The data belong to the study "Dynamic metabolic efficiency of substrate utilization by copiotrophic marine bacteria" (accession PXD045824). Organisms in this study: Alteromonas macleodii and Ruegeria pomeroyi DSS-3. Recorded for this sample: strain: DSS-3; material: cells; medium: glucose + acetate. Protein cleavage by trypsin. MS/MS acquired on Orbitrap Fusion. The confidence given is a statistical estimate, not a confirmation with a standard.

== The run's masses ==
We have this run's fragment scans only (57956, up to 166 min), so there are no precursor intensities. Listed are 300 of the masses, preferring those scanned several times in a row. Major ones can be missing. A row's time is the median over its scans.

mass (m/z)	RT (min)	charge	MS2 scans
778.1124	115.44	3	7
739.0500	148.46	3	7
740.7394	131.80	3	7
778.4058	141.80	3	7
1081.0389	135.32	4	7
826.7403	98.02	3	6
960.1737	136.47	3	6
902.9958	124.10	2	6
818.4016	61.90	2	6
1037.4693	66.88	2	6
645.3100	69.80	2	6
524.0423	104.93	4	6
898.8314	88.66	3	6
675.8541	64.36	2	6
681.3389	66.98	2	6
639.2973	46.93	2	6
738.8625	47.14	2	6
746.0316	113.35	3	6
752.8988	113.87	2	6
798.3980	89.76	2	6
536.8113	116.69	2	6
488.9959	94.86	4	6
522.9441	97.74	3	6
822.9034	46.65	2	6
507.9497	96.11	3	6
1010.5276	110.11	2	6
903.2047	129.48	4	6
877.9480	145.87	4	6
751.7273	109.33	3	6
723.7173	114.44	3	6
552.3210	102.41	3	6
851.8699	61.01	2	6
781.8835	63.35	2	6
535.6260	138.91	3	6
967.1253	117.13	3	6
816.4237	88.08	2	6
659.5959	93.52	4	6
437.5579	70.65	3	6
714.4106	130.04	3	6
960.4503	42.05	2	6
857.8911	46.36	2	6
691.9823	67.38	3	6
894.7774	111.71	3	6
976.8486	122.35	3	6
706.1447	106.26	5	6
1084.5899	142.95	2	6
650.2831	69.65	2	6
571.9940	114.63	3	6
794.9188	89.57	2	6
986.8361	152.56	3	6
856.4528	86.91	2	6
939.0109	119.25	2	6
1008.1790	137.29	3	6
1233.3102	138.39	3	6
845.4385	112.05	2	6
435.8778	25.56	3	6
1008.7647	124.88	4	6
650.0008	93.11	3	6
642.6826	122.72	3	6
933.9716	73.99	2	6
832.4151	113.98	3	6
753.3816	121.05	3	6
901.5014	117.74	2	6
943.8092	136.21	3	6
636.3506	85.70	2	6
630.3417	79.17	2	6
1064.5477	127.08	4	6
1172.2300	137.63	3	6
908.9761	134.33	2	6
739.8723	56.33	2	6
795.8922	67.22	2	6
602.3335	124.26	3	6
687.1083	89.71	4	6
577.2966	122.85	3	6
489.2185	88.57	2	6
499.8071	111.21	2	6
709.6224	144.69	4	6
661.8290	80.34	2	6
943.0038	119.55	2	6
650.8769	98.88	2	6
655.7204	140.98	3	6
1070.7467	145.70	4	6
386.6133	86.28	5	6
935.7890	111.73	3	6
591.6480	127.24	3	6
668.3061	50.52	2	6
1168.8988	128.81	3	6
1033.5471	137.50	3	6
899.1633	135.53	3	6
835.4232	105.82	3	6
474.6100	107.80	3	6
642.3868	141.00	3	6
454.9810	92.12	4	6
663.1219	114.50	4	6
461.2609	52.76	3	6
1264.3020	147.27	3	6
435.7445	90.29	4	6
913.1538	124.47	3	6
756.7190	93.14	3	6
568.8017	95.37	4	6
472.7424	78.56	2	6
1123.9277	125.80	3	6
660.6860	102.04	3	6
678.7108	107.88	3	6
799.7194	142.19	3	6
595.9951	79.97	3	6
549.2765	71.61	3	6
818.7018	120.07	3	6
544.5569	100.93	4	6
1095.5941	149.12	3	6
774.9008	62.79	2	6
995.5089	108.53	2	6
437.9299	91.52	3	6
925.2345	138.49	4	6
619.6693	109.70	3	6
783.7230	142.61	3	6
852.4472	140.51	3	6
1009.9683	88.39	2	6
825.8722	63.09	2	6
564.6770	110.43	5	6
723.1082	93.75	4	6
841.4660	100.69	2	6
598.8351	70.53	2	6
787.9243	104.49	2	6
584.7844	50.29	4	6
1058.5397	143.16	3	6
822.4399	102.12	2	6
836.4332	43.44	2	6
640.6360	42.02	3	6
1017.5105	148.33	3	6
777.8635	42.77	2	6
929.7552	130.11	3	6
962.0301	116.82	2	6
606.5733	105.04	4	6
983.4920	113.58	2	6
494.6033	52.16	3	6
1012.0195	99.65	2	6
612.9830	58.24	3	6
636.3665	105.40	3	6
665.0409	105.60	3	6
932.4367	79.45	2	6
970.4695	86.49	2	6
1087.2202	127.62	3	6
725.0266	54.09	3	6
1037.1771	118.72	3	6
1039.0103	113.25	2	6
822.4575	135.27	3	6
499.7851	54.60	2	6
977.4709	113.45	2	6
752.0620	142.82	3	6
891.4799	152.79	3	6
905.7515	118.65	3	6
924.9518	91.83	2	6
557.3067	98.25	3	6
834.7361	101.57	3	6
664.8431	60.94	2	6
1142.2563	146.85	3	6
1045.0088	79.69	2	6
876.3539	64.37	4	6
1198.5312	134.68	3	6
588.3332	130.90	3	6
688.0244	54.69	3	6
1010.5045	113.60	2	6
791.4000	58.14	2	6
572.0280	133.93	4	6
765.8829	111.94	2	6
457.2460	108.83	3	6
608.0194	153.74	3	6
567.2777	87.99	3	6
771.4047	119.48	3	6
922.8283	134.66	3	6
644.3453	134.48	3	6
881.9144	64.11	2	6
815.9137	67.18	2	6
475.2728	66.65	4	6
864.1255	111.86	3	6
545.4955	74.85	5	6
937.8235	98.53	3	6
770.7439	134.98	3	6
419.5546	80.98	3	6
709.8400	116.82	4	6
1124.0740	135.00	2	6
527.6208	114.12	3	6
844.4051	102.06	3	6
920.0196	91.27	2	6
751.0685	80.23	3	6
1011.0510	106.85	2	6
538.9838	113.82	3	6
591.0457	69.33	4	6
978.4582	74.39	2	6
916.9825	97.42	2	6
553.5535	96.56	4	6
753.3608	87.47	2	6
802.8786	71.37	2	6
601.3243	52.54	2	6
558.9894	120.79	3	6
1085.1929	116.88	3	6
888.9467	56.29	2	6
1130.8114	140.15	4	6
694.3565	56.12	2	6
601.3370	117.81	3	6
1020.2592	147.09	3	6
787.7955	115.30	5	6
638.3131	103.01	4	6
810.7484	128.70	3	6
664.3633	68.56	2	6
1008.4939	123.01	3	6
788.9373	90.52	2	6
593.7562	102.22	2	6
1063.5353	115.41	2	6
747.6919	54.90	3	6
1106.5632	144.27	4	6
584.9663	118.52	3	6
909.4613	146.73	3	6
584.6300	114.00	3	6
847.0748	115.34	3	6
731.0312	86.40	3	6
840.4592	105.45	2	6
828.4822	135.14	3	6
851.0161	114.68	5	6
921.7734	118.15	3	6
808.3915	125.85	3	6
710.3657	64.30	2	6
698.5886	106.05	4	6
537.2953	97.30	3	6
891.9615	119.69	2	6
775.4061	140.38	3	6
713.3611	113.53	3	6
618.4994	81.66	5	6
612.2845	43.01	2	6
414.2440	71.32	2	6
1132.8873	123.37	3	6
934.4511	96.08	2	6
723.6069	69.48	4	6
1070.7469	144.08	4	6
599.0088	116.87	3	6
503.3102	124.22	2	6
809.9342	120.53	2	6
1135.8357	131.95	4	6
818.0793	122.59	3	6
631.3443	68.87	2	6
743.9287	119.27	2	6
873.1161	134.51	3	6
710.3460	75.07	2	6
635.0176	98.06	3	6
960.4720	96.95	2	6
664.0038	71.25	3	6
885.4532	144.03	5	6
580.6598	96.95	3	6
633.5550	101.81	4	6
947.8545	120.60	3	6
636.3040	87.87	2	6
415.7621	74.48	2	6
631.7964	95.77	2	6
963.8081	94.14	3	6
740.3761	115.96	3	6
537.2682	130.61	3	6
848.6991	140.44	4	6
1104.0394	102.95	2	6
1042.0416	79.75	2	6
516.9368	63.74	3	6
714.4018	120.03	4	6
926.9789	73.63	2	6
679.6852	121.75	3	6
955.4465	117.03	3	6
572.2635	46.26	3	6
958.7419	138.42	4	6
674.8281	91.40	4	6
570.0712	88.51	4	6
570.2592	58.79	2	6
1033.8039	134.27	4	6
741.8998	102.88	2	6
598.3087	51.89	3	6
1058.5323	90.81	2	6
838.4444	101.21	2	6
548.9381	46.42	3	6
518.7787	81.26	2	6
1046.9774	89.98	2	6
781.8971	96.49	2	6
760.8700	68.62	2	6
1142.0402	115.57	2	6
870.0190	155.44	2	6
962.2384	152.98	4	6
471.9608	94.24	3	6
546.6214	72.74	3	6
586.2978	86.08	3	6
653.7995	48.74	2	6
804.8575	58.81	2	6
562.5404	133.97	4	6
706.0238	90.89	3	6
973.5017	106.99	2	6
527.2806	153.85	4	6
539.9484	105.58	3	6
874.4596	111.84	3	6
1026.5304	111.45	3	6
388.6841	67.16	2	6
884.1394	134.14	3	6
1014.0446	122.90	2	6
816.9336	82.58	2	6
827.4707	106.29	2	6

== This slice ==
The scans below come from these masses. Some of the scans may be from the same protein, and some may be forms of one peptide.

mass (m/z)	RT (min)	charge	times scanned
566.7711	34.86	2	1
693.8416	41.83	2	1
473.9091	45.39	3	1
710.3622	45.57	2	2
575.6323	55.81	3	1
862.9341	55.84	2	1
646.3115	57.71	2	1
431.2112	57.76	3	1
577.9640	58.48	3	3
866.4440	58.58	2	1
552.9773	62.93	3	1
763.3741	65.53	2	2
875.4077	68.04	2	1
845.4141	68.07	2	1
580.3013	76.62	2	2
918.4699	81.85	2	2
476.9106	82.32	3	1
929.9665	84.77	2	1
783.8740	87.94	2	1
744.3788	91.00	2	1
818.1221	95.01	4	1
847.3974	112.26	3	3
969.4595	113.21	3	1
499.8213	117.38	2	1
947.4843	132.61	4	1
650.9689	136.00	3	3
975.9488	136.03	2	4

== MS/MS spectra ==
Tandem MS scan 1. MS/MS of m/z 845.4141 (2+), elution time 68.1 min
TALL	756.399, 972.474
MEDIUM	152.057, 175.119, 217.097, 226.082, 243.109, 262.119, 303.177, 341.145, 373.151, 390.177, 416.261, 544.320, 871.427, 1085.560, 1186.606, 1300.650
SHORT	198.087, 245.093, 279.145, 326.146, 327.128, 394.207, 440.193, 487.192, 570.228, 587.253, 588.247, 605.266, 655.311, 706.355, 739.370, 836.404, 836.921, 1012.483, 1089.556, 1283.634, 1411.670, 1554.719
First choice: FNQNTITDPDQIQR (99%)
Peak labels: 175.119: y1; 303.177: y2; 416.261: y3; 544.320: y4; 756.399: y6; 871.427: y7; 972.474: y8; 1085.560: y9; 1186.606: y10; 1300.650: y11; 262.119: b2; 390.177: b3; 605.266: b5; 739.370: y6-NH3; 1411.670: y12-NH3; 245.093: b2-NH3; 373.151: b3-NH3; 487.192: b4-NH3; 587.253: b5-H2O; 588.247: b5-NH3; 836.404: precursor-H2O++; 243.109: internal NQ; 341.145: internal PDQ

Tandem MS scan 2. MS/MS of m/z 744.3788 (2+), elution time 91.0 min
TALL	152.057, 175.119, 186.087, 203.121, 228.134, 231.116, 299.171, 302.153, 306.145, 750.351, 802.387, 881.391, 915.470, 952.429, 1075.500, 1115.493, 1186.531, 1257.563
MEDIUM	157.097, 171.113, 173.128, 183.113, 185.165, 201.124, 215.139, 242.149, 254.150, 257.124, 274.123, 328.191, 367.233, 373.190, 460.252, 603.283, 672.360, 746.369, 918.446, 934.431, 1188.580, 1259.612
First choice: LNALC[+57.0215]LGPGMGVER selected as M+1 (99%)
Peak labels: 175.119: y1; 460.252: y4; 373.190: y7++; 802.387: y8; 915.470: y9; 1075.500: y10; 1188.580: y11; 1259.612: y12; 228.134: b2; 299.171: b3

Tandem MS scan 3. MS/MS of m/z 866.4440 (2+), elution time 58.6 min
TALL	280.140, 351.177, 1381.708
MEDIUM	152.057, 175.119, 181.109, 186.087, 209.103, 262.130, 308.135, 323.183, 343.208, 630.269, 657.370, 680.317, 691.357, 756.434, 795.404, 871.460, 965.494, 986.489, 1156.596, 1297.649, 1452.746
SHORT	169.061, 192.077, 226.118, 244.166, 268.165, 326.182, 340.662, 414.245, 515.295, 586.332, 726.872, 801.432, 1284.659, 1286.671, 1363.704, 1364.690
First choice: AAHAPQGLDDVAATAPAR (99%)
Peak labels: 175.119: y1; 343.208: y3; 414.245: y4; 515.295: y5; 586.332: y6; 657.370: y7; 756.434: y8; 871.460: y9; 986.489: y10; 1156.596: y12; 1284.659: y13; 1381.708: y14; 691.357: y14++; 1452.746: y15; 726.872: y15++; 795.404: y16++; 280.140: b3; 351.177: b4; 326.182: y3-NH3; 1363.704: y14-H2O; 1364.690: y14-NH3; 262.130: b3-H2O; 323.183: a4; 181.109: internal AH-CO; 186.087: internal QG; 209.103: internal AH; 226.118: internal PQ

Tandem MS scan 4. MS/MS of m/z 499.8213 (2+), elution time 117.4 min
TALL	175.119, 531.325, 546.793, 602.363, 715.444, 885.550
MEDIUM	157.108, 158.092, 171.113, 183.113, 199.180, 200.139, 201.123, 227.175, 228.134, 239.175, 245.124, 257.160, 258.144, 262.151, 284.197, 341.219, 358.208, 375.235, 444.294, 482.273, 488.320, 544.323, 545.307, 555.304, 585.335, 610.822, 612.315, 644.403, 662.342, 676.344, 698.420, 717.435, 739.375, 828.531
First choice: IGILNLLSR (99%)
Peak labels: 175.119: y1; 262.151: y2; 375.235: y3; 488.320: y4; 602.363: y5; 715.444: y6; 828.531: y7; 885.550: y8; 171.113: b2; 284.197: b3; 157.108: y1-H2O; 158.092: y1-NH3; 245.124: y2-NH3; 358.208: y3-NH3; 585.335: y5-NH3; 698.420: y6-NH3; 183.113: internal LS-H2O; 199.180: internal IL-CO; 200.139: internal LN-CO; 201.123: internal LS; 227.175: internal IL; 228.134: internal LN; 341.219: internal ILN

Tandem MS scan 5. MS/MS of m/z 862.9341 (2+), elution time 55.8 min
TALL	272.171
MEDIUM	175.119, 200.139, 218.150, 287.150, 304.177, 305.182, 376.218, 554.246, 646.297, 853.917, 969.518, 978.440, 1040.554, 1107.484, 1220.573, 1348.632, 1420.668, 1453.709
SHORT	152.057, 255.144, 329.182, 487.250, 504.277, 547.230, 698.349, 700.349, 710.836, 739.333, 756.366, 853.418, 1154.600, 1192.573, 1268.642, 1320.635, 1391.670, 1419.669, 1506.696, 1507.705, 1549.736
First choice: AKEQNNAPLIVC[+57.0215]DPR (90%)
Peak labels: 175.119: y1; 272.171: y2; 547.230: y4; 646.297: y5; 969.518: y8; 1040.554: y9; 1154.600: y10; 1268.642: y11; 200.139: b2; 329.182: b3; 756.366: b7; 853.418: b8; 1453.709: b13; 255.144: y2-NH3; 739.333: b7-NH3; 698.349: internal PLIVC[+57.0215]D
Probably co-isolated: FRPNGQYDEIQASAK, charge 2, m/z 862.42; its peaks: 218.150: y2; 304.177: b2; 305.182: y3; 376.218: y4; 504.277: y5; 700.349: b6; 978.440: b8; 1107.484: b9; 1220.573: b10; 1348.632: b11; 1419.669: b12; 1420.668: y13; 1506.696: b13

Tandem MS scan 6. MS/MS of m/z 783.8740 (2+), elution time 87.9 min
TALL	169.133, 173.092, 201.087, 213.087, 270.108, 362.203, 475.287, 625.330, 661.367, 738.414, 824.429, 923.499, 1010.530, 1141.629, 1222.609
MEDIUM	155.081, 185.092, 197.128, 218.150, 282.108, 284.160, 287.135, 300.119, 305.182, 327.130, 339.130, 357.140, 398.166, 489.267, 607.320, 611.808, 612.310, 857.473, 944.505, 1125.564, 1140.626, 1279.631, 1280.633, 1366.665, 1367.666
First choice: AESGPDSVYWLGSAK (99%)
Peak labels: 218.150: y2; 305.182: y3; 362.203: y4; 475.287: y5; 661.367: y6; 824.429: y7; 923.499: y8; 1010.530: y9; 1125.564: y10; 1222.609: y11; 611.808: y11++; 1279.631: y12; 1366.665: y13; 201.087: b2; 270.108: b3-H2O; 327.130: b4-H2O; 173.092: a2; 155.081: internal GP; 185.092: internal PD-CO; 213.087: internal PD; 282.108: internal PDS-H2O; 300.119: internal PDS; 357.140: internal SGPD; 612.310: y11++ isotope; 1280.633: y12 isotope; 1367.666: y13 isotope
Probably co-isolated: ISHSSLLPDGQAPVSPSAIAAEAK, charge 3, m/z 782.75; its peaks: 489.267: y5; 625.330: b6; 738.414: b7; 857.473: y9; 944.505: y10; 1140.626: y12

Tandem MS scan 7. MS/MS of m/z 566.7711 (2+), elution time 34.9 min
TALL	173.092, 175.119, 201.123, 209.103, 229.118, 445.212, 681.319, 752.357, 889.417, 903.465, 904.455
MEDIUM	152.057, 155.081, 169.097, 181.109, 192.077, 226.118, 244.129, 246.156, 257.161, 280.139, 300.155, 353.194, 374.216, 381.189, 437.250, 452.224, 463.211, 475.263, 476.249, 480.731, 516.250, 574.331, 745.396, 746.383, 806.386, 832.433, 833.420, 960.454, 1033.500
First choice: TAAHADEYVR (99%)
Peak labels: 175.119: y1; 437.250: y3; 681.319: y5; 752.357: y6; 889.417: y7; 445.212: y7++; 960.454: y8; 480.731: y8++; 516.250: y9++; 173.092: b2; 244.129: b3; 381.189: b4; 452.224: b5; 257.161: y2-NH3; 155.081: b2-H2O; 226.118: b3-H2O; 353.194: a4; 181.109: internal AH-CO; 209.103: internal AH; 280.139: internal AAH
Probably co-isolated: VEASGNVTQAR, charge 2, m/z 566.29; its peaks: 229.118: b2; 246.156: y2; 300.155: b3; 374.216: y3; 475.263: y4; 574.331: y5; 745.396: y7; 903.465: y9

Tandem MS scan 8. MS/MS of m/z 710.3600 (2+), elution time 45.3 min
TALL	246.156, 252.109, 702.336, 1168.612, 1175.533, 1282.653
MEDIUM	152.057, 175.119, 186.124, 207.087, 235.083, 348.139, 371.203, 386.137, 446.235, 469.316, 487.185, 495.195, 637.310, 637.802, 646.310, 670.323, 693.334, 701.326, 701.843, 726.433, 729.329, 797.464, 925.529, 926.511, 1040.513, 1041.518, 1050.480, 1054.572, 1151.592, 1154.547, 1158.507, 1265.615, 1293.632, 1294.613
First choice: HNNEQAYLFRK (99%)
Peak labels: 726.433: y5; 797.464: y6; 925.529: y7; 1054.572: y8; 1168.612: y9; 1282.653: y10; 252.109: b2; 495.195: b4; 637.310: b10++; 1151.592: y9-NH3; 1265.615: y10-NH3; 235.083: b2-NH3; 348.139: b3-H2O; 701.843: precursor-NH3++

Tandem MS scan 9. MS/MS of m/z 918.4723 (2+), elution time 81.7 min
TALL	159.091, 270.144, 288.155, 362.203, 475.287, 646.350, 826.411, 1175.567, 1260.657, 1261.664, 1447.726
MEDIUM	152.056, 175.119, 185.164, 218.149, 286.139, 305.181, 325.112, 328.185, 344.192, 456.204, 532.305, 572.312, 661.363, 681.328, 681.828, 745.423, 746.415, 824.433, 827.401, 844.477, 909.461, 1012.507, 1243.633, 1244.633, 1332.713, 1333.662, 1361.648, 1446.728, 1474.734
Compared with scan 6, the neutral mass is about 269.20 Da heavier. Shared peaks include scan 6's y2, y3, y4, y5, y6 and y7.
First choice: IRAESGPDSVYWLGSAK (90%)
Peak labels: 218.149: y2; 305.181: y3; 362.203: y4; 475.287: y5; 661.363: y6; 824.433: y7; 826.411: b8; 1012.507: b10; 1175.567: b11; 1361.648: b12; 681.328: b12++; 1474.734: b13; 288.155: y3-NH3; 344.192: y4-H2O; 1446.728: a13; 909.461: precursor-H2O++; 159.091: Imm-W; 681.828: b12++ isotope; 1447.726: a13 isotope

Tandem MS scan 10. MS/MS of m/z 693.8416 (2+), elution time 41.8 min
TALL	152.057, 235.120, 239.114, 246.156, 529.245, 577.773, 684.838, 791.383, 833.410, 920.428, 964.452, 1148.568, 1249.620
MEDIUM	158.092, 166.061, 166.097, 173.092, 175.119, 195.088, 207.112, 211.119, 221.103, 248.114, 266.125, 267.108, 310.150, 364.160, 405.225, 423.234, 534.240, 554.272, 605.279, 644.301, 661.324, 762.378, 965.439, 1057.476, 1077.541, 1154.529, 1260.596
First choice: HTALMATAQTDAR (99%)
Peak labels: 175.119: y1; 246.156: y2; 661.324: y6; 762.378: y7; 833.410: y8; 964.452: y9; 1077.541: y10; 1148.568: y11; 1249.620: y12; 239.114: b2; 310.150: b3; 423.234: b4; 554.272: b5; 158.092: y1-NH3; 644.301: y6-NH3; 221.103: b2-H2O; 405.225: b4-H2O; 211.119: a2; 684.838: precursor-H2O++; 173.092: internal TA

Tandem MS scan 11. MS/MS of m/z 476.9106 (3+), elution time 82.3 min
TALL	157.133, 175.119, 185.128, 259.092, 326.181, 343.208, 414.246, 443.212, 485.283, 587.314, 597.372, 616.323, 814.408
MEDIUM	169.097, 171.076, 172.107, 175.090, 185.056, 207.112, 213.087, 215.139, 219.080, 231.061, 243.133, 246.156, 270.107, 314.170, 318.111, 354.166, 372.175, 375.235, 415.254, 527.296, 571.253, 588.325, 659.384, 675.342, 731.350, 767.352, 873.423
First choice: AIEEIAADMAAPAR (99%)
Peak labels: 175.119: y1; 246.156: y2; 343.208: y3; 172.107: y3++; 414.246: y4; 485.283: y5; 616.323: y6; 731.350: y7; 873.423: y9; 185.128: b2; 314.170: b3; 443.212: b4; 326.181: y3-NH3; 157.133: a2; 169.097: internal AP; 215.139: internal IE-CO; 243.133: internal IE; 259.092: internal EE; 318.111: internal ADM; 354.166: internal IEE-H2O; 372.175: internal IEE

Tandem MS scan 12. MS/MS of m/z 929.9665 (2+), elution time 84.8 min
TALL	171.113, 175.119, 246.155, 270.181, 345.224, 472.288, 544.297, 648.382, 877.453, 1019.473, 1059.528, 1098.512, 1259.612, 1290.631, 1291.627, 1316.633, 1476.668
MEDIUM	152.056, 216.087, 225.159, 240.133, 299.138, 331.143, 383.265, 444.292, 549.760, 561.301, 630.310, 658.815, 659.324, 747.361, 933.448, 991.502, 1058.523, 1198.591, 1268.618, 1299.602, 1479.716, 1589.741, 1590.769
First choice: AVVLC[+57.0215]GPGNNGGDGFVVAR (99%)
Peak labels: 175.119: y1; 246.155: y2; 345.224: y3; 444.292: y4; 648.382: y6; 877.453: y9; 991.502: y10; 1259.612: y13; 630.310: y13++; 1316.633: y14; 658.815: y14++; 1476.668: y15; 1589.741: y16; 171.113: b2; 270.181: b3; 383.265: b4; 1299.602: y14-NH3; 331.143: internal LC[+57.0215]G
Probably co-isolated: AASRPVNDSAEVAQVGTISANGESEIGR, charge 3, m/z 929.13; its peaks: 561.301: y5; 747.361: y7; 1019.473: y10; 1098.512: b11; 1268.618: b13; 1290.631: y13

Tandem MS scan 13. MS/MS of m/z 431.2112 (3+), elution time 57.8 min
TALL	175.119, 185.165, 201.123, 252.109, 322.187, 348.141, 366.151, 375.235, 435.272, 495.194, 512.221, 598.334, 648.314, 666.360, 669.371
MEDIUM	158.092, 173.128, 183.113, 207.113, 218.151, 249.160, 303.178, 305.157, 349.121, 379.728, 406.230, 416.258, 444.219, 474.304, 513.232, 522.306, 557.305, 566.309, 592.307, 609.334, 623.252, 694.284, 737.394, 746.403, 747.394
Relative to scan 8, this peptide measures about 128.09 Da lighter. Recurring here: that scan's b2 and b4. Shifted by that mass: scan 8's y5 to 598.334 (y4 here), y6 to 669.371 (y5 here).
First choice: HNNEQAYLFR (99%)
Peak labels: 175.119: y1; 322.187: y2; 435.272: y3; 598.334: y4; 669.371: y5; 252.109: b2; 366.151: b3; 495.194: b4; 623.252: b5; 694.284: b6; 158.092: y1-NH3; 305.157: y2-NH3; 348.141: b3-H2O; 349.121: b3-NH3
Probably co-isolated: KNGSGIAGSFTVR, charge 3, m/z 431.90; its peaks: 375.235: y3; 444.219: b5; 522.306: y4; 557.305: b6; 609.334: y5; 666.360: y6; 737.394: y7

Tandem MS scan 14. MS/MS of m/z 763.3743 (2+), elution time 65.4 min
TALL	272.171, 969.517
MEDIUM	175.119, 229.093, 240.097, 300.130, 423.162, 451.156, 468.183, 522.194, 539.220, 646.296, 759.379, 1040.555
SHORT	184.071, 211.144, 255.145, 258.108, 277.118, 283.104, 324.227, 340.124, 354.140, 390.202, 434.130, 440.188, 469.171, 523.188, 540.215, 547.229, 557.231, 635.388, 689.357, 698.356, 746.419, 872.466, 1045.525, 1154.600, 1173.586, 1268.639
Compared with scan 5, this peptide measures about 199.12 Da lighter. The peaks in common include scan 5's y1, y2, y4, y5, y8, y9, y10 and y11.
First choice: EQNNAPLIVC[+57.0215]DPR (99%)
Peak labels: 175.119: y1; 272.171: y2; 547.229: y4; 646.296: y5; 759.379: y6; 872.466: y7; 969.517: y8; 1040.555: y9; 1154.600: y10; 1268.639: y11; 258.108: b2; 557.231: b5; 255.145: y2-NH3; 240.097: b2-H2O; 354.140: b3-H2O; 468.183: b4-H2O; 469.171: b4-NH3; 539.220: b5-H2O; 211.144: internal PL; 229.093: internal NN; 300.130: internal NNA; 324.227: internal PLI; 698.356: internal PLIVC[+57.0215]D

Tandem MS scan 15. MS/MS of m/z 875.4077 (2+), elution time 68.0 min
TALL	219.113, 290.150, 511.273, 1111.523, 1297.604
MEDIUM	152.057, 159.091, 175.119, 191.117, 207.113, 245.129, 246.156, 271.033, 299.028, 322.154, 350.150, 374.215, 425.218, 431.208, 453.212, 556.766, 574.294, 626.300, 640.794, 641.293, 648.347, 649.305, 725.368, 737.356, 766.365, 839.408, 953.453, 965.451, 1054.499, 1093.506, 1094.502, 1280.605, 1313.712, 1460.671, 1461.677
First choice: FAAYWGTNNVDHQAR (99%)
Peak labels: 175.119: y1; 246.156: y2; 374.215: y3; 511.273: y4; 626.300: y5; 725.368: y6; 839.408: y7; 953.453: y8; 1054.499: y9; 1111.523: y10; 1297.604: y11; 649.305: y11++; 1460.671: y12; 219.113: b2; 290.150: b3; 453.212: b4; 1093.506: y10-H2O; 1094.502: y10-NH3; 640.794: y11-NH3++; 191.117: a2; 425.218: a4; 322.154: internal YW-CO; 350.150: internal YW; 159.091: Imm-W; 641.293: y11-NH3++ isotope

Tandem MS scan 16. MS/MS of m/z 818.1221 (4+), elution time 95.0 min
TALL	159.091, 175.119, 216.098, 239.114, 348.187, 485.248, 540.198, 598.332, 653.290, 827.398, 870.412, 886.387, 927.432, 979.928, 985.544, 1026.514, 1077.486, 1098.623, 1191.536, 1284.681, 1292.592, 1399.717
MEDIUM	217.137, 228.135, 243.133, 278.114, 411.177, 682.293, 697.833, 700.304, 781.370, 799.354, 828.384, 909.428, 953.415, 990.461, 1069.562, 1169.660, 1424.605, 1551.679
First choice: IC[+57.0215]HSTTVAGVANTWGYGAMTNSYNDIHNSK (99%)
Peak labels: 348.187: y3; 485.248: y4; 598.332: y5; 827.398: y7; 990.461: y8; 1077.486: y9; 1191.536: y10; 1292.592: y11; 1551.679: y14; 886.387: y16++; 653.290: y17+++; 411.177: b3; 700.304: b6; 870.412: b8; 927.432: b9; 1026.514: b10; 682.293: b6-H2O; 781.370: b7-H2O; 909.428: b9-H2O; 216.098: internal NT; 228.135: internal VAG; 278.114: internal YN; 159.091: Imm-W

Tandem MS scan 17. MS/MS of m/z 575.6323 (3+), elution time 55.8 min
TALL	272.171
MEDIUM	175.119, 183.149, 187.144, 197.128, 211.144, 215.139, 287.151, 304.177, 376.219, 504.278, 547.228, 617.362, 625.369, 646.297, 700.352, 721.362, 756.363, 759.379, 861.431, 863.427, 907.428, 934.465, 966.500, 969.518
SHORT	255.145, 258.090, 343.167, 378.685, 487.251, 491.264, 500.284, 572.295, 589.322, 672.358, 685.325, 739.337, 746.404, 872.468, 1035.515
The same neutral mass as scan 5, in a different charge state and at about the same time. Recurring here: scan 5's b7, y1, y2, y4, y5 and y8.
First choice: AKEQNNAPLIVC[+57.0215]DPR (99%)
Peak labels: 175.119: y1; 272.171: y2; 547.228: y4; 646.297: y5; 759.379: y6; 872.468: y7; 969.518: y8; 685.325: b6; 343.167: b6++; 756.363: b7; 378.685: b7++; 966.500: b9; 255.145: y2-NH3; 739.337: b7-NH3; 183.149: internal PL-CO; 211.144: internal PL
Probably co-isolated: FRPNGQYDEIQASAK, charge 3, m/z 575.28; its peaks: 304.177: b2; 376.219: y4; 504.278: y5; 572.295: b5; 617.362: y6; 700.352: b6; 746.404: y7; 861.431: y8

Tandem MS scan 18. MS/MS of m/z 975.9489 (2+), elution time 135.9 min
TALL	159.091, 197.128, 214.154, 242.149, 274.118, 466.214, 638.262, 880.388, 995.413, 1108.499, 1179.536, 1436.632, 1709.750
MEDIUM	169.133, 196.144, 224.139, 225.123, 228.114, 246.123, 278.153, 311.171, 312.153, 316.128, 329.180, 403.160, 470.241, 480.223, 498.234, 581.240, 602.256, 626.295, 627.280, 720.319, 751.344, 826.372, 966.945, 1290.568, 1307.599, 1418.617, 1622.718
First choice: QISWEQAIDEIGDGMMK (99%)
Peak labels: 278.153: y2; 466.214: y4; 581.240: y5; 638.262: y6; 751.344: y7; 880.388: y8; 995.413: y9; 1108.499: y10; 1179.536: y11; 1307.599: y12; 1436.632: y13; 1622.718: y14; 1709.750: y15; 242.149: b2; 329.180: b3; 1290.568: y12-NH3; 1418.617: y13-H2O; 224.139: b2-H2O; 225.123: b2-NH3; 311.171: b3-H2O; 312.153: b3-NH3; 498.234: b4-NH3; 626.295: b5-H2O; 627.280: b5-NH3; 826.372: b7-NH3; 214.154: a2; 966.945: precursor-H2O++; 246.123: internal SW-CO; 274.118: internal SW; 316.128: internal WE; 403.160: internal SWE; 159.091: Imm-W

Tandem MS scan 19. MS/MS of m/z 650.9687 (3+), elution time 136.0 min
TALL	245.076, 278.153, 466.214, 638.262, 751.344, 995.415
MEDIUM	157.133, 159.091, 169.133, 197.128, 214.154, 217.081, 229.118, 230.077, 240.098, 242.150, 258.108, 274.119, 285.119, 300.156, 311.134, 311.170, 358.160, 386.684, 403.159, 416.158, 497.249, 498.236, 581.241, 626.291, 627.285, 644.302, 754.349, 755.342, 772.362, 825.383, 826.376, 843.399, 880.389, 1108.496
Same neutral mass as scan 18, in a different charge state and at about the same time. Recurring here: scan 18's y2, y4, y5, y6, y7, y8, y9 and y10.
First choice: QISWEQAIDEIGDGMMK (99%)
Peak labels: 278.153: y2; 466.214: y4; 581.241: y5; 638.262: y6; 751.344: y7; 880.389: y8; 995.415: y9; 1108.496: y10; 242.150: b2; 644.302: b5; 772.362: b6; 843.399: b7; 311.170: b3-H2O; 497.249: b4-H2O; 498.236: b4-NH3; 626.291: b5-H2O; 754.349: b6-H2O; 825.383: b7-H2O; 826.376: b7-NH3; 214.154: a2; 217.081: internal DE-CO; 229.118: internal ID; 230.077: internal GDG; 240.098: internal EQ-H2O; 245.076: internal DE; 258.108: internal EQ; 274.119: internal SW; 300.156: internal AID; 358.160: internal IDE; 403.159: internal SWE; 159.091: Imm-W

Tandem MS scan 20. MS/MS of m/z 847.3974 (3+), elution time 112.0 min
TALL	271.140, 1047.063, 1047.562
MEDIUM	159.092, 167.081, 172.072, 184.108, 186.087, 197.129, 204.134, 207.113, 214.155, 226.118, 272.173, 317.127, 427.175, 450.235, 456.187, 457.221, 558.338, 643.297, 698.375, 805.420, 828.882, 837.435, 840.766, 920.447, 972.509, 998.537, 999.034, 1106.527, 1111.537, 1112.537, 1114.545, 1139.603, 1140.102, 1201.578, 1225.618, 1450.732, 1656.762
First choice: NGVWIGQEPGWDSPFNLGAHC[+57.0215]AK (90%)
Peak labels: 643.297: y6; 1114.545: y10; 1201.578: y11; 1656.762: y15; 828.882: y15++; 172.072: b2; 271.140: b3; 457.221: b4; 456.187: internal PGWD; 159.092: Imm-W

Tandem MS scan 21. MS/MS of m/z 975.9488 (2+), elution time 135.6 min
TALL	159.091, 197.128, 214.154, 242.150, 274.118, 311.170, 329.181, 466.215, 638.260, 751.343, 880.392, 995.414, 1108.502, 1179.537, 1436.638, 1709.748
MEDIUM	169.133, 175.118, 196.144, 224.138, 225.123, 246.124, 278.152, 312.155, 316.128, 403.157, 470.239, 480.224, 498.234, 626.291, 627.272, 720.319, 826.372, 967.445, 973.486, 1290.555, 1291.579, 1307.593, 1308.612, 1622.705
Same precursor as scan 18 and at about the same time. The peaks in common include that scan's y8, y9, y10, y11, y12, y13, y14 and y15.
First choice: QISWEQAIDEIGDGMMK (99%)
Peak labels: 278.152: y2; 466.215: y4; 638.260: y6; 751.343: y7; 880.392: y8; 995.414: y9; 1108.502: y10; 1179.537: y11; 1307.593: y12; 1436.638: y13; 1622.705: y14; 1709.748: y15; 242.150: b2; 329.181: b3; 1290.555: y12-NH3; 224.138: b2-H2O; 225.123: b2-NH3; 311.170: b3-H2O; 312.155: b3-NH3; 498.234: b4-NH3; 626.291: b5-H2O; 627.272: b5-NH3; 826.372: b7-NH3; 214.154: a2; 967.445: precursor-NH3++; 246.124: internal SW-CO; 274.118: internal SW; 316.128: internal WE; 159.091: Imm-W

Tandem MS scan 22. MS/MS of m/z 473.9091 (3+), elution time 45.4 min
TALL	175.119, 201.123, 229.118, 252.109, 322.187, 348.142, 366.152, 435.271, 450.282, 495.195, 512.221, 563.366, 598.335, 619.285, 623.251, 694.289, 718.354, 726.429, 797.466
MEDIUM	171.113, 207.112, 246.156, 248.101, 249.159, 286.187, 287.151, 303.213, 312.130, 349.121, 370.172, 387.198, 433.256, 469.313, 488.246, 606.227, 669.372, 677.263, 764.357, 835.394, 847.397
The same neutral mass as scan 8, at another charge and at about the same time. Shared peaks include that scan's b2, b4, y5 and y6.
First choice: HNNEQAYLFRK (99%)
Peak labels: 303.213: y2; 450.282: y3; 563.366: y4; 726.429: y5; 797.466: y6; 252.109: b2; 366.152: b3; 495.195: b4; 248.101: b4++; 623.251: b5; 312.130: b5++; 694.289: b6; 286.187: y2-NH3; 433.256: y3-NH3; 348.142: b3-H2O; 349.121: b3-NH3; 606.227: b5-NH3; 677.263: b6-NH3

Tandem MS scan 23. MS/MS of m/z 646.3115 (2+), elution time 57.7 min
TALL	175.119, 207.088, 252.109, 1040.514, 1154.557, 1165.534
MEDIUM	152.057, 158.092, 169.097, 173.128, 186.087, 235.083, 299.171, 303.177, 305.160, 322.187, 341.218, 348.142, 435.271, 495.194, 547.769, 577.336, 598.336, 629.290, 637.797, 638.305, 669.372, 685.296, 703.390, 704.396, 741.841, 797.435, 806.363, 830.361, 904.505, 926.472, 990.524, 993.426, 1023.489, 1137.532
The same neutral mass as scan 13, at another charge and at about the same time. Shared peaks include scan 13's b2, b4, y1, y2, y3, y4 and y5.
First choice: HNNEQAYLFR (99%)
Peak labels: 175.119: y1; 322.187: y2; 435.271: y3; 598.336: y4; 669.372: y5; 797.435: y6; 926.472: y7; 1040.514: y8; 1154.557: y9; 252.109: b2; 495.194: b4; 158.092: y1-NH3; 305.160: y2-NH3; 1023.489: y8-NH3; 1137.532: y9-NH3; 235.083: b2-NH3; 348.142: b3-H2O; 637.797: precursor-NH3++

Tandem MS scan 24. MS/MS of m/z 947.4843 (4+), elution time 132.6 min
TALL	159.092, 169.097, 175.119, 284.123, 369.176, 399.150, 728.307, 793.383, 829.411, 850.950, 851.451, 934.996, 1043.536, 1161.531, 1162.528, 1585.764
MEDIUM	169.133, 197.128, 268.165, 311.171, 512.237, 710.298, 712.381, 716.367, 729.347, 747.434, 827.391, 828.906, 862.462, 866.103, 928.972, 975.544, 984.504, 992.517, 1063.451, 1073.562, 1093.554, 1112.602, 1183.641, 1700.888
First choice: unassigned

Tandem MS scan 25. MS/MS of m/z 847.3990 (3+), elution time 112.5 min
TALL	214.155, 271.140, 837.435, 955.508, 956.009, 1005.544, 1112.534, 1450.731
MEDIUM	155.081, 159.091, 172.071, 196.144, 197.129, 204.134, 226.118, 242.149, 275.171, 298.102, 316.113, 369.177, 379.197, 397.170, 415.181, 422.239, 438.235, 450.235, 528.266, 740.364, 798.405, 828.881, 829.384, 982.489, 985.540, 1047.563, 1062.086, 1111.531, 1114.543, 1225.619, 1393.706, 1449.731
Same precursor as scan 20. Recurring here: that scan's b2, b3, y10 and y15++.
First choice: NGVWIGQEPGWDSPFNLGAHC[+57.0215]AK (60%)
Peak labels: 1114.543: y10; 828.881: y15++; 172.071: b2; 271.140: b3; 159.091: Imm-W; 829.384: y15++ isotope

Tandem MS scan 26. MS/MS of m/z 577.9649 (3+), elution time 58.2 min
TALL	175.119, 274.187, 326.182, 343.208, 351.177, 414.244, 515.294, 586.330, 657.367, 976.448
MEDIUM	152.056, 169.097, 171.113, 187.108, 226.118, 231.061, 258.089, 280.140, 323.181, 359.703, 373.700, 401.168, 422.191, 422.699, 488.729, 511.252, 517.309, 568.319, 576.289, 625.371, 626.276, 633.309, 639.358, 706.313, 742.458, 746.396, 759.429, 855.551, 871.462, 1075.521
The same neutral mass as scan 3, in a different charge state and at about the same time. Recurring here: that scan's b4, y1, y3, y4, y5, y6, y7 and y9.
First choice: AAHAPQGLDDVAATAPAR (99%)
Peak labels: 175.119: y1; 343.208: y3; 414.244: y4; 515.294: y5; 586.330: y6; 657.367: y7; 871.462: y9; 280.140: b3; 351.177: b4; 576.289: b6; 633.309: b7; 746.396: b8; 373.700: b8++; 976.448: b10; 488.729: b10++; 1075.521: b11; 326.182: y3-NH3; 568.319: y6-H2O; 639.358: y7-H2O; 422.699: b9-NH3++; 323.181: a4; 169.097: internal AP; 171.113: internal GL; 226.118: internal PQ; 231.061: internal DD; 401.168: internal GLDD; 511.252: internal PQGLD; 626.276: internal PQGLDD

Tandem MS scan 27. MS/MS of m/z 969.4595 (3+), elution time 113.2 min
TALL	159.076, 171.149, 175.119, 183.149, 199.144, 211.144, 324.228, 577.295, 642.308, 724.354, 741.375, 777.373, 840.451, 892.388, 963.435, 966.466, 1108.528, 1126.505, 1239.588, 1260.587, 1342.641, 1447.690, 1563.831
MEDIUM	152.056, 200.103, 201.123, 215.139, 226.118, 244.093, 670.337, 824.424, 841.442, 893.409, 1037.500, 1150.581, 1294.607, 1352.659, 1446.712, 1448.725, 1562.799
First choice: EGGEWKQISWEQAIDEIGDGMMKIR (40%)
Peak labels: 175.119: y1; 1448.725: y13; 244.093: b3; 1037.500: y18-H2O++; 159.076: a2
Probably co-isolated: VVVNEEAVTSDAQPLLIYADAEKGSASAG, charge 3, m/z 968.82; its peaks: 199.144: b2; 577.295: y7; 670.337: b6; 741.375: b7; 777.373: y9; 840.451: b8; 963.435: y11; 1126.505: y12; 1239.588: y13; 1342.641: b13; 1562.799: y16

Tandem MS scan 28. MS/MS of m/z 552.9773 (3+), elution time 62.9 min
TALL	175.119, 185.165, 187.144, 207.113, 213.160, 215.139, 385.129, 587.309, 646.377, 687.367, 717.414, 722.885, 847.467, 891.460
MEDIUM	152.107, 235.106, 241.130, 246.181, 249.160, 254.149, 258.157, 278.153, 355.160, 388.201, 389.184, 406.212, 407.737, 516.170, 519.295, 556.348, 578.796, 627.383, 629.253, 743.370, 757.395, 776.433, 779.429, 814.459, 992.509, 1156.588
First choice: VLASLPYRPTNAQAR (90%)
Peak labels: 175.119: y1; 757.395: y7; 587.309: y10++; 687.367: y12++; 722.885: y13++; 779.429: y14++; 213.160: b2; 1156.588: y10-NH3; 578.796: y10-NH3++; 185.165: a2
Probably co-isolated: LTDGTVIQMK, charge 2, m/z 553.30; its peaks: 215.139: b2; 278.153: y2; 406.212: y3; 519.295: y4; 776.433: y7; 891.460: y8; 992.509: y9

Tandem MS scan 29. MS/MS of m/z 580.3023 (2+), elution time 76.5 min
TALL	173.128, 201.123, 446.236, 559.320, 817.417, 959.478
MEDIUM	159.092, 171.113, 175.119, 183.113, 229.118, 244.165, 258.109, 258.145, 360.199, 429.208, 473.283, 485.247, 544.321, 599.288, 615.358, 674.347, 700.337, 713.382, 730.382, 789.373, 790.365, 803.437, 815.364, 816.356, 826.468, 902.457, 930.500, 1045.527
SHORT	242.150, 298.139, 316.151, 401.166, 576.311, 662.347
First choice: SIGLDDLPSSR (99%)
Peak labels: 175.119: y1; 446.236: y4; 559.320: y5; 674.347: y6; 789.373: y7; 902.457: y8; 959.478: y9; 201.123: b2; 258.145: b3; 429.208: y4-NH3; 183.113: b2-H2O; 173.128: a2; 171.113: internal IG; 229.118: internal LD; 401.166: internal GLDD

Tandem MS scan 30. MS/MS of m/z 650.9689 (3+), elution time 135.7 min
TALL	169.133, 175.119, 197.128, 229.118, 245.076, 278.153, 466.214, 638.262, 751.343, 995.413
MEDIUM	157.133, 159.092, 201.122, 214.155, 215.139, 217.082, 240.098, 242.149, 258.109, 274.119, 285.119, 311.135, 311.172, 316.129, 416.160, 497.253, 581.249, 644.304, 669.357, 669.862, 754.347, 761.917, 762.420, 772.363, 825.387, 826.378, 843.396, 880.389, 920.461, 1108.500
Same precursor as scan 19 and at about the same time. Shared peaks include that scan's y2, y4, y5, y6, y7, y8, y9 and y10.
First choice: QISWEQAIDEIGDGMMK (99%)
Peak labels: 278.153: y2; 466.214: y4; 581.249: y5; 638.262: y6; 751.343: y7; 880.389: y8; 995.413: y9; 1108.500: y10; 242.149: b2; 644.304: b5; 772.363: b6; 843.396: b7; 311.172: b3-H2O; 497.253: b4-H2O; 754.347: b6-H2O; 825.387: b7-H2O; 826.378: b7-NH3; 214.155: a2; 201.122: internal IS; 217.082: internal DE-CO; 229.118: internal ID; 240.098: internal EQ-H2O; 245.076: internal DE; 258.109: internal EQ; 274.119: internal SW; 316.129: internal WE; 159.092: Imm-W

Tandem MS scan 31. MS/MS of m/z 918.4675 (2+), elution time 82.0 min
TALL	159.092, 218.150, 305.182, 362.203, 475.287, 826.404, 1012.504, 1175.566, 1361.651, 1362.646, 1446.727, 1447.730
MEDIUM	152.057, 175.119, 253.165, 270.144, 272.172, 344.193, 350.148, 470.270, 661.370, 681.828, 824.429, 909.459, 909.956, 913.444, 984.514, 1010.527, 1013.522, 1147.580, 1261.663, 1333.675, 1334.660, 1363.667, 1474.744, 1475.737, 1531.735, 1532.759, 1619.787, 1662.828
The same precursor as scan 9 and at about the same time. The peaks in common include scan 9's b12, b13, y2, y3, y4, y5, y6 and y7.
First choice: IRAESGPDSVYWLGSAK (99%)
Peak labels: 218.150: y2; 305.182: y3; 362.203: y4; 475.287: y5; 661.370: y6; 824.429: y7; 1010.527: y9; 470.270: b4; 826.404: b8; 913.444: b9; 1012.504: b10; 1175.566: b11; 1361.651: b12; 1474.744: b13; 344.193: y4-H2O; 253.165: b2-NH3; 984.514: a10; 1147.580: a11; 1446.727: a13; 909.459: precursor-H2O++; 909.956: precursor-NH3++; 350.148: internal YW; 159.092: Imm-W; 1362.646: b12 isotope; 1447.730: a13 isotope; 1475.737: b13 isotope

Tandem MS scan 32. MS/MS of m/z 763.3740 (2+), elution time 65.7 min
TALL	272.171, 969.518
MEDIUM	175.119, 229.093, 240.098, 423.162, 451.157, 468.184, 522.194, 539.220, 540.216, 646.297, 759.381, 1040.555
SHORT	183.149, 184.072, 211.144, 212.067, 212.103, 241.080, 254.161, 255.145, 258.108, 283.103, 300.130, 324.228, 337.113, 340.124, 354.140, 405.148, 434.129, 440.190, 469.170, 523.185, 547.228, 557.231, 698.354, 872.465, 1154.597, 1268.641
The same precursor as scan 14 and at about the same time. Recurring here: scan 14's y4, y5, y6, y7, y8, y9, y10 and y11.
First choice: EQNNAPLIVC[+57.0215]DPR (99%)
Peak labels: 175.119: y1; 272.171: y2; 547.228: y4; 646.297: y5; 759.381: y6; 872.465: y7; 969.518: y8; 1040.555: y9; 1154.597: y10; 1268.641: y11; 258.108: b2; 557.231: b5; 254.161: y2-H2O; 255.145: y2-NH3; 240.098: b2-H2O; 241.080: b2-NH3; 354.140: b3-H2O; 468.184: b4-H2O; 469.170: b4-NH3; 539.220: b5-H2O; 183.149: internal PL-CO; 211.144: internal PL; 229.093: internal NN; 300.130: internal NNA; 324.228: internal PLI; 698.354: internal PLIVC[+57.0215]D

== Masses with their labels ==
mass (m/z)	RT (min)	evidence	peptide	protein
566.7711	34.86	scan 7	TAAHADEYVR	Formate dehydrogenase, alpha subunit, putative (Q5LSH2)
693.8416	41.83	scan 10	HTALMATAQTDAR	recG
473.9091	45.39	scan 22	HNNEQAYLFRK	Formate dehydrogenase, alpha subunit, putative (Q5LSH2)
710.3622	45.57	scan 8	HNNEQAYLFRK	Formate dehydrogenase, alpha subunit, putative (Q5LSH2)
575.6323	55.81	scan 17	AKEQNNAPLIVC[+57.0215]DPR	Formate dehydrogenase, alpha subunit, putative (Q5LSH2)
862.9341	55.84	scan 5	AKEQNNAPLIVC[+57.0215]DPR	Formate dehydrogenase, alpha subunit, putative (Q5LSH2)
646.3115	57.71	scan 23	HNNEQAYLFR	Formate dehydrogenase, alpha subunit, putative (Q5LSH2)
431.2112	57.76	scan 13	HNNEQAYLFR	Formate dehydrogenase, alpha subunit, putative (Q5LSH2)
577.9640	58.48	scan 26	AAHAPQGLDDVAATAPAR	recG
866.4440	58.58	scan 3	AAHAPQGLDDVAATAPAR	recG
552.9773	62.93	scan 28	VLASLPYRPTNAQAR	recG
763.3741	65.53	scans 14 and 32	EQNNAPLIVC[+57.0215]DPR	Formate dehydrogenase, alpha subunit, putative (Q5LSH2)
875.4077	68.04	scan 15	FAAYWGTNNVDHQAR	Formate dehydrogenase, alpha subunit, putative (Q5LSH2)
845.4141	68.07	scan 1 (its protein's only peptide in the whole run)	FNQNTITDPDQIQR	Transcriptional regulator, IclR family (Q5LKW1) (rests on one peptide)
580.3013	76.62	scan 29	SIGLDDLPSSR	nnrD
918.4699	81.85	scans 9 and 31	IRAESGPDSVYWLGSAK	Formate dehydrogenase, alpha subunit, putative (Q5LSH2)
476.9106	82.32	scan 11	AIEEIAADMAAPAR	recG
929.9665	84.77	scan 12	AVVLC[+57.0215]GPGNNGGDGFVVAR	nnrD
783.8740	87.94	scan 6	AESGPDSVYWLGSAK	Formate dehydrogenase, alpha subunit, putative (Q5LSH2)
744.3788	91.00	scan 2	LNALC[+57.0215]LGPGMGVER selected as M+1	nnrD
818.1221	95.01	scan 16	IC[+57.0215]HSTTVAGVANTWGYGAMTNSYNDIHNSK	Formate dehydrogenase, alpha subunit, putative (Q5LSH2)
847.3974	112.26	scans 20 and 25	NGVWIGQEPGWDSPFNLGAHC[+57.0215]AK	Formate dehydrogenase, alpha subunit, putative (Q5LSH2)
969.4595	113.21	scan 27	EGGEWKQISWEQAIDEIGDGMMKIR (only a guess)	Formate dehydrogenase, alpha subunit, putative (Q5LSH2), if the peptide is right
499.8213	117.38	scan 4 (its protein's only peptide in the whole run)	IGILNLLSR	Aminotransferase, putative (Q5LT47) (rests on one peptide)
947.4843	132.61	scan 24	unknown	-
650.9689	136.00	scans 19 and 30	QISWEQAIDEIGDGMMK	Formate dehydrogenase, alpha subunit, putative (Q5LSH2)
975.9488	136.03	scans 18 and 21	QISWEQAIDEIGDGMMK	Formate dehydrogenase, alpha subunit, putative (Q5LSH2)

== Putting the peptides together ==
- Scans 2, 12 and 29: 3 peptides of Bifunctional NAD(P)H-hydrate repair enzyme (nnrD, Q5LR39). These scans cover residues 79-97, 253-263 and 363-376 of its 556 residues.
- Scans 3, 10, 11, 26 and 28: 4 peptides of ATP-dependent DNA helicase RecG (recG, Q5LST5). These scans cover residues 203-220, 260-288 and 648-660 of its 696 residues.
- Scans 5, 6, 7, 8, 9, 13, 14, 15, 16, 17, 18, 19, 20, 21, 22, 23, 30, 31 and 32: 11 peptides of Formate dehydrogenase, alpha subunit, putative (SPO1796, Q5LSH2). These scans cover residues 88-110, 137-226, 249-263 and 267-276 of its 964 residues. Scans 25 and 27 may belong here too.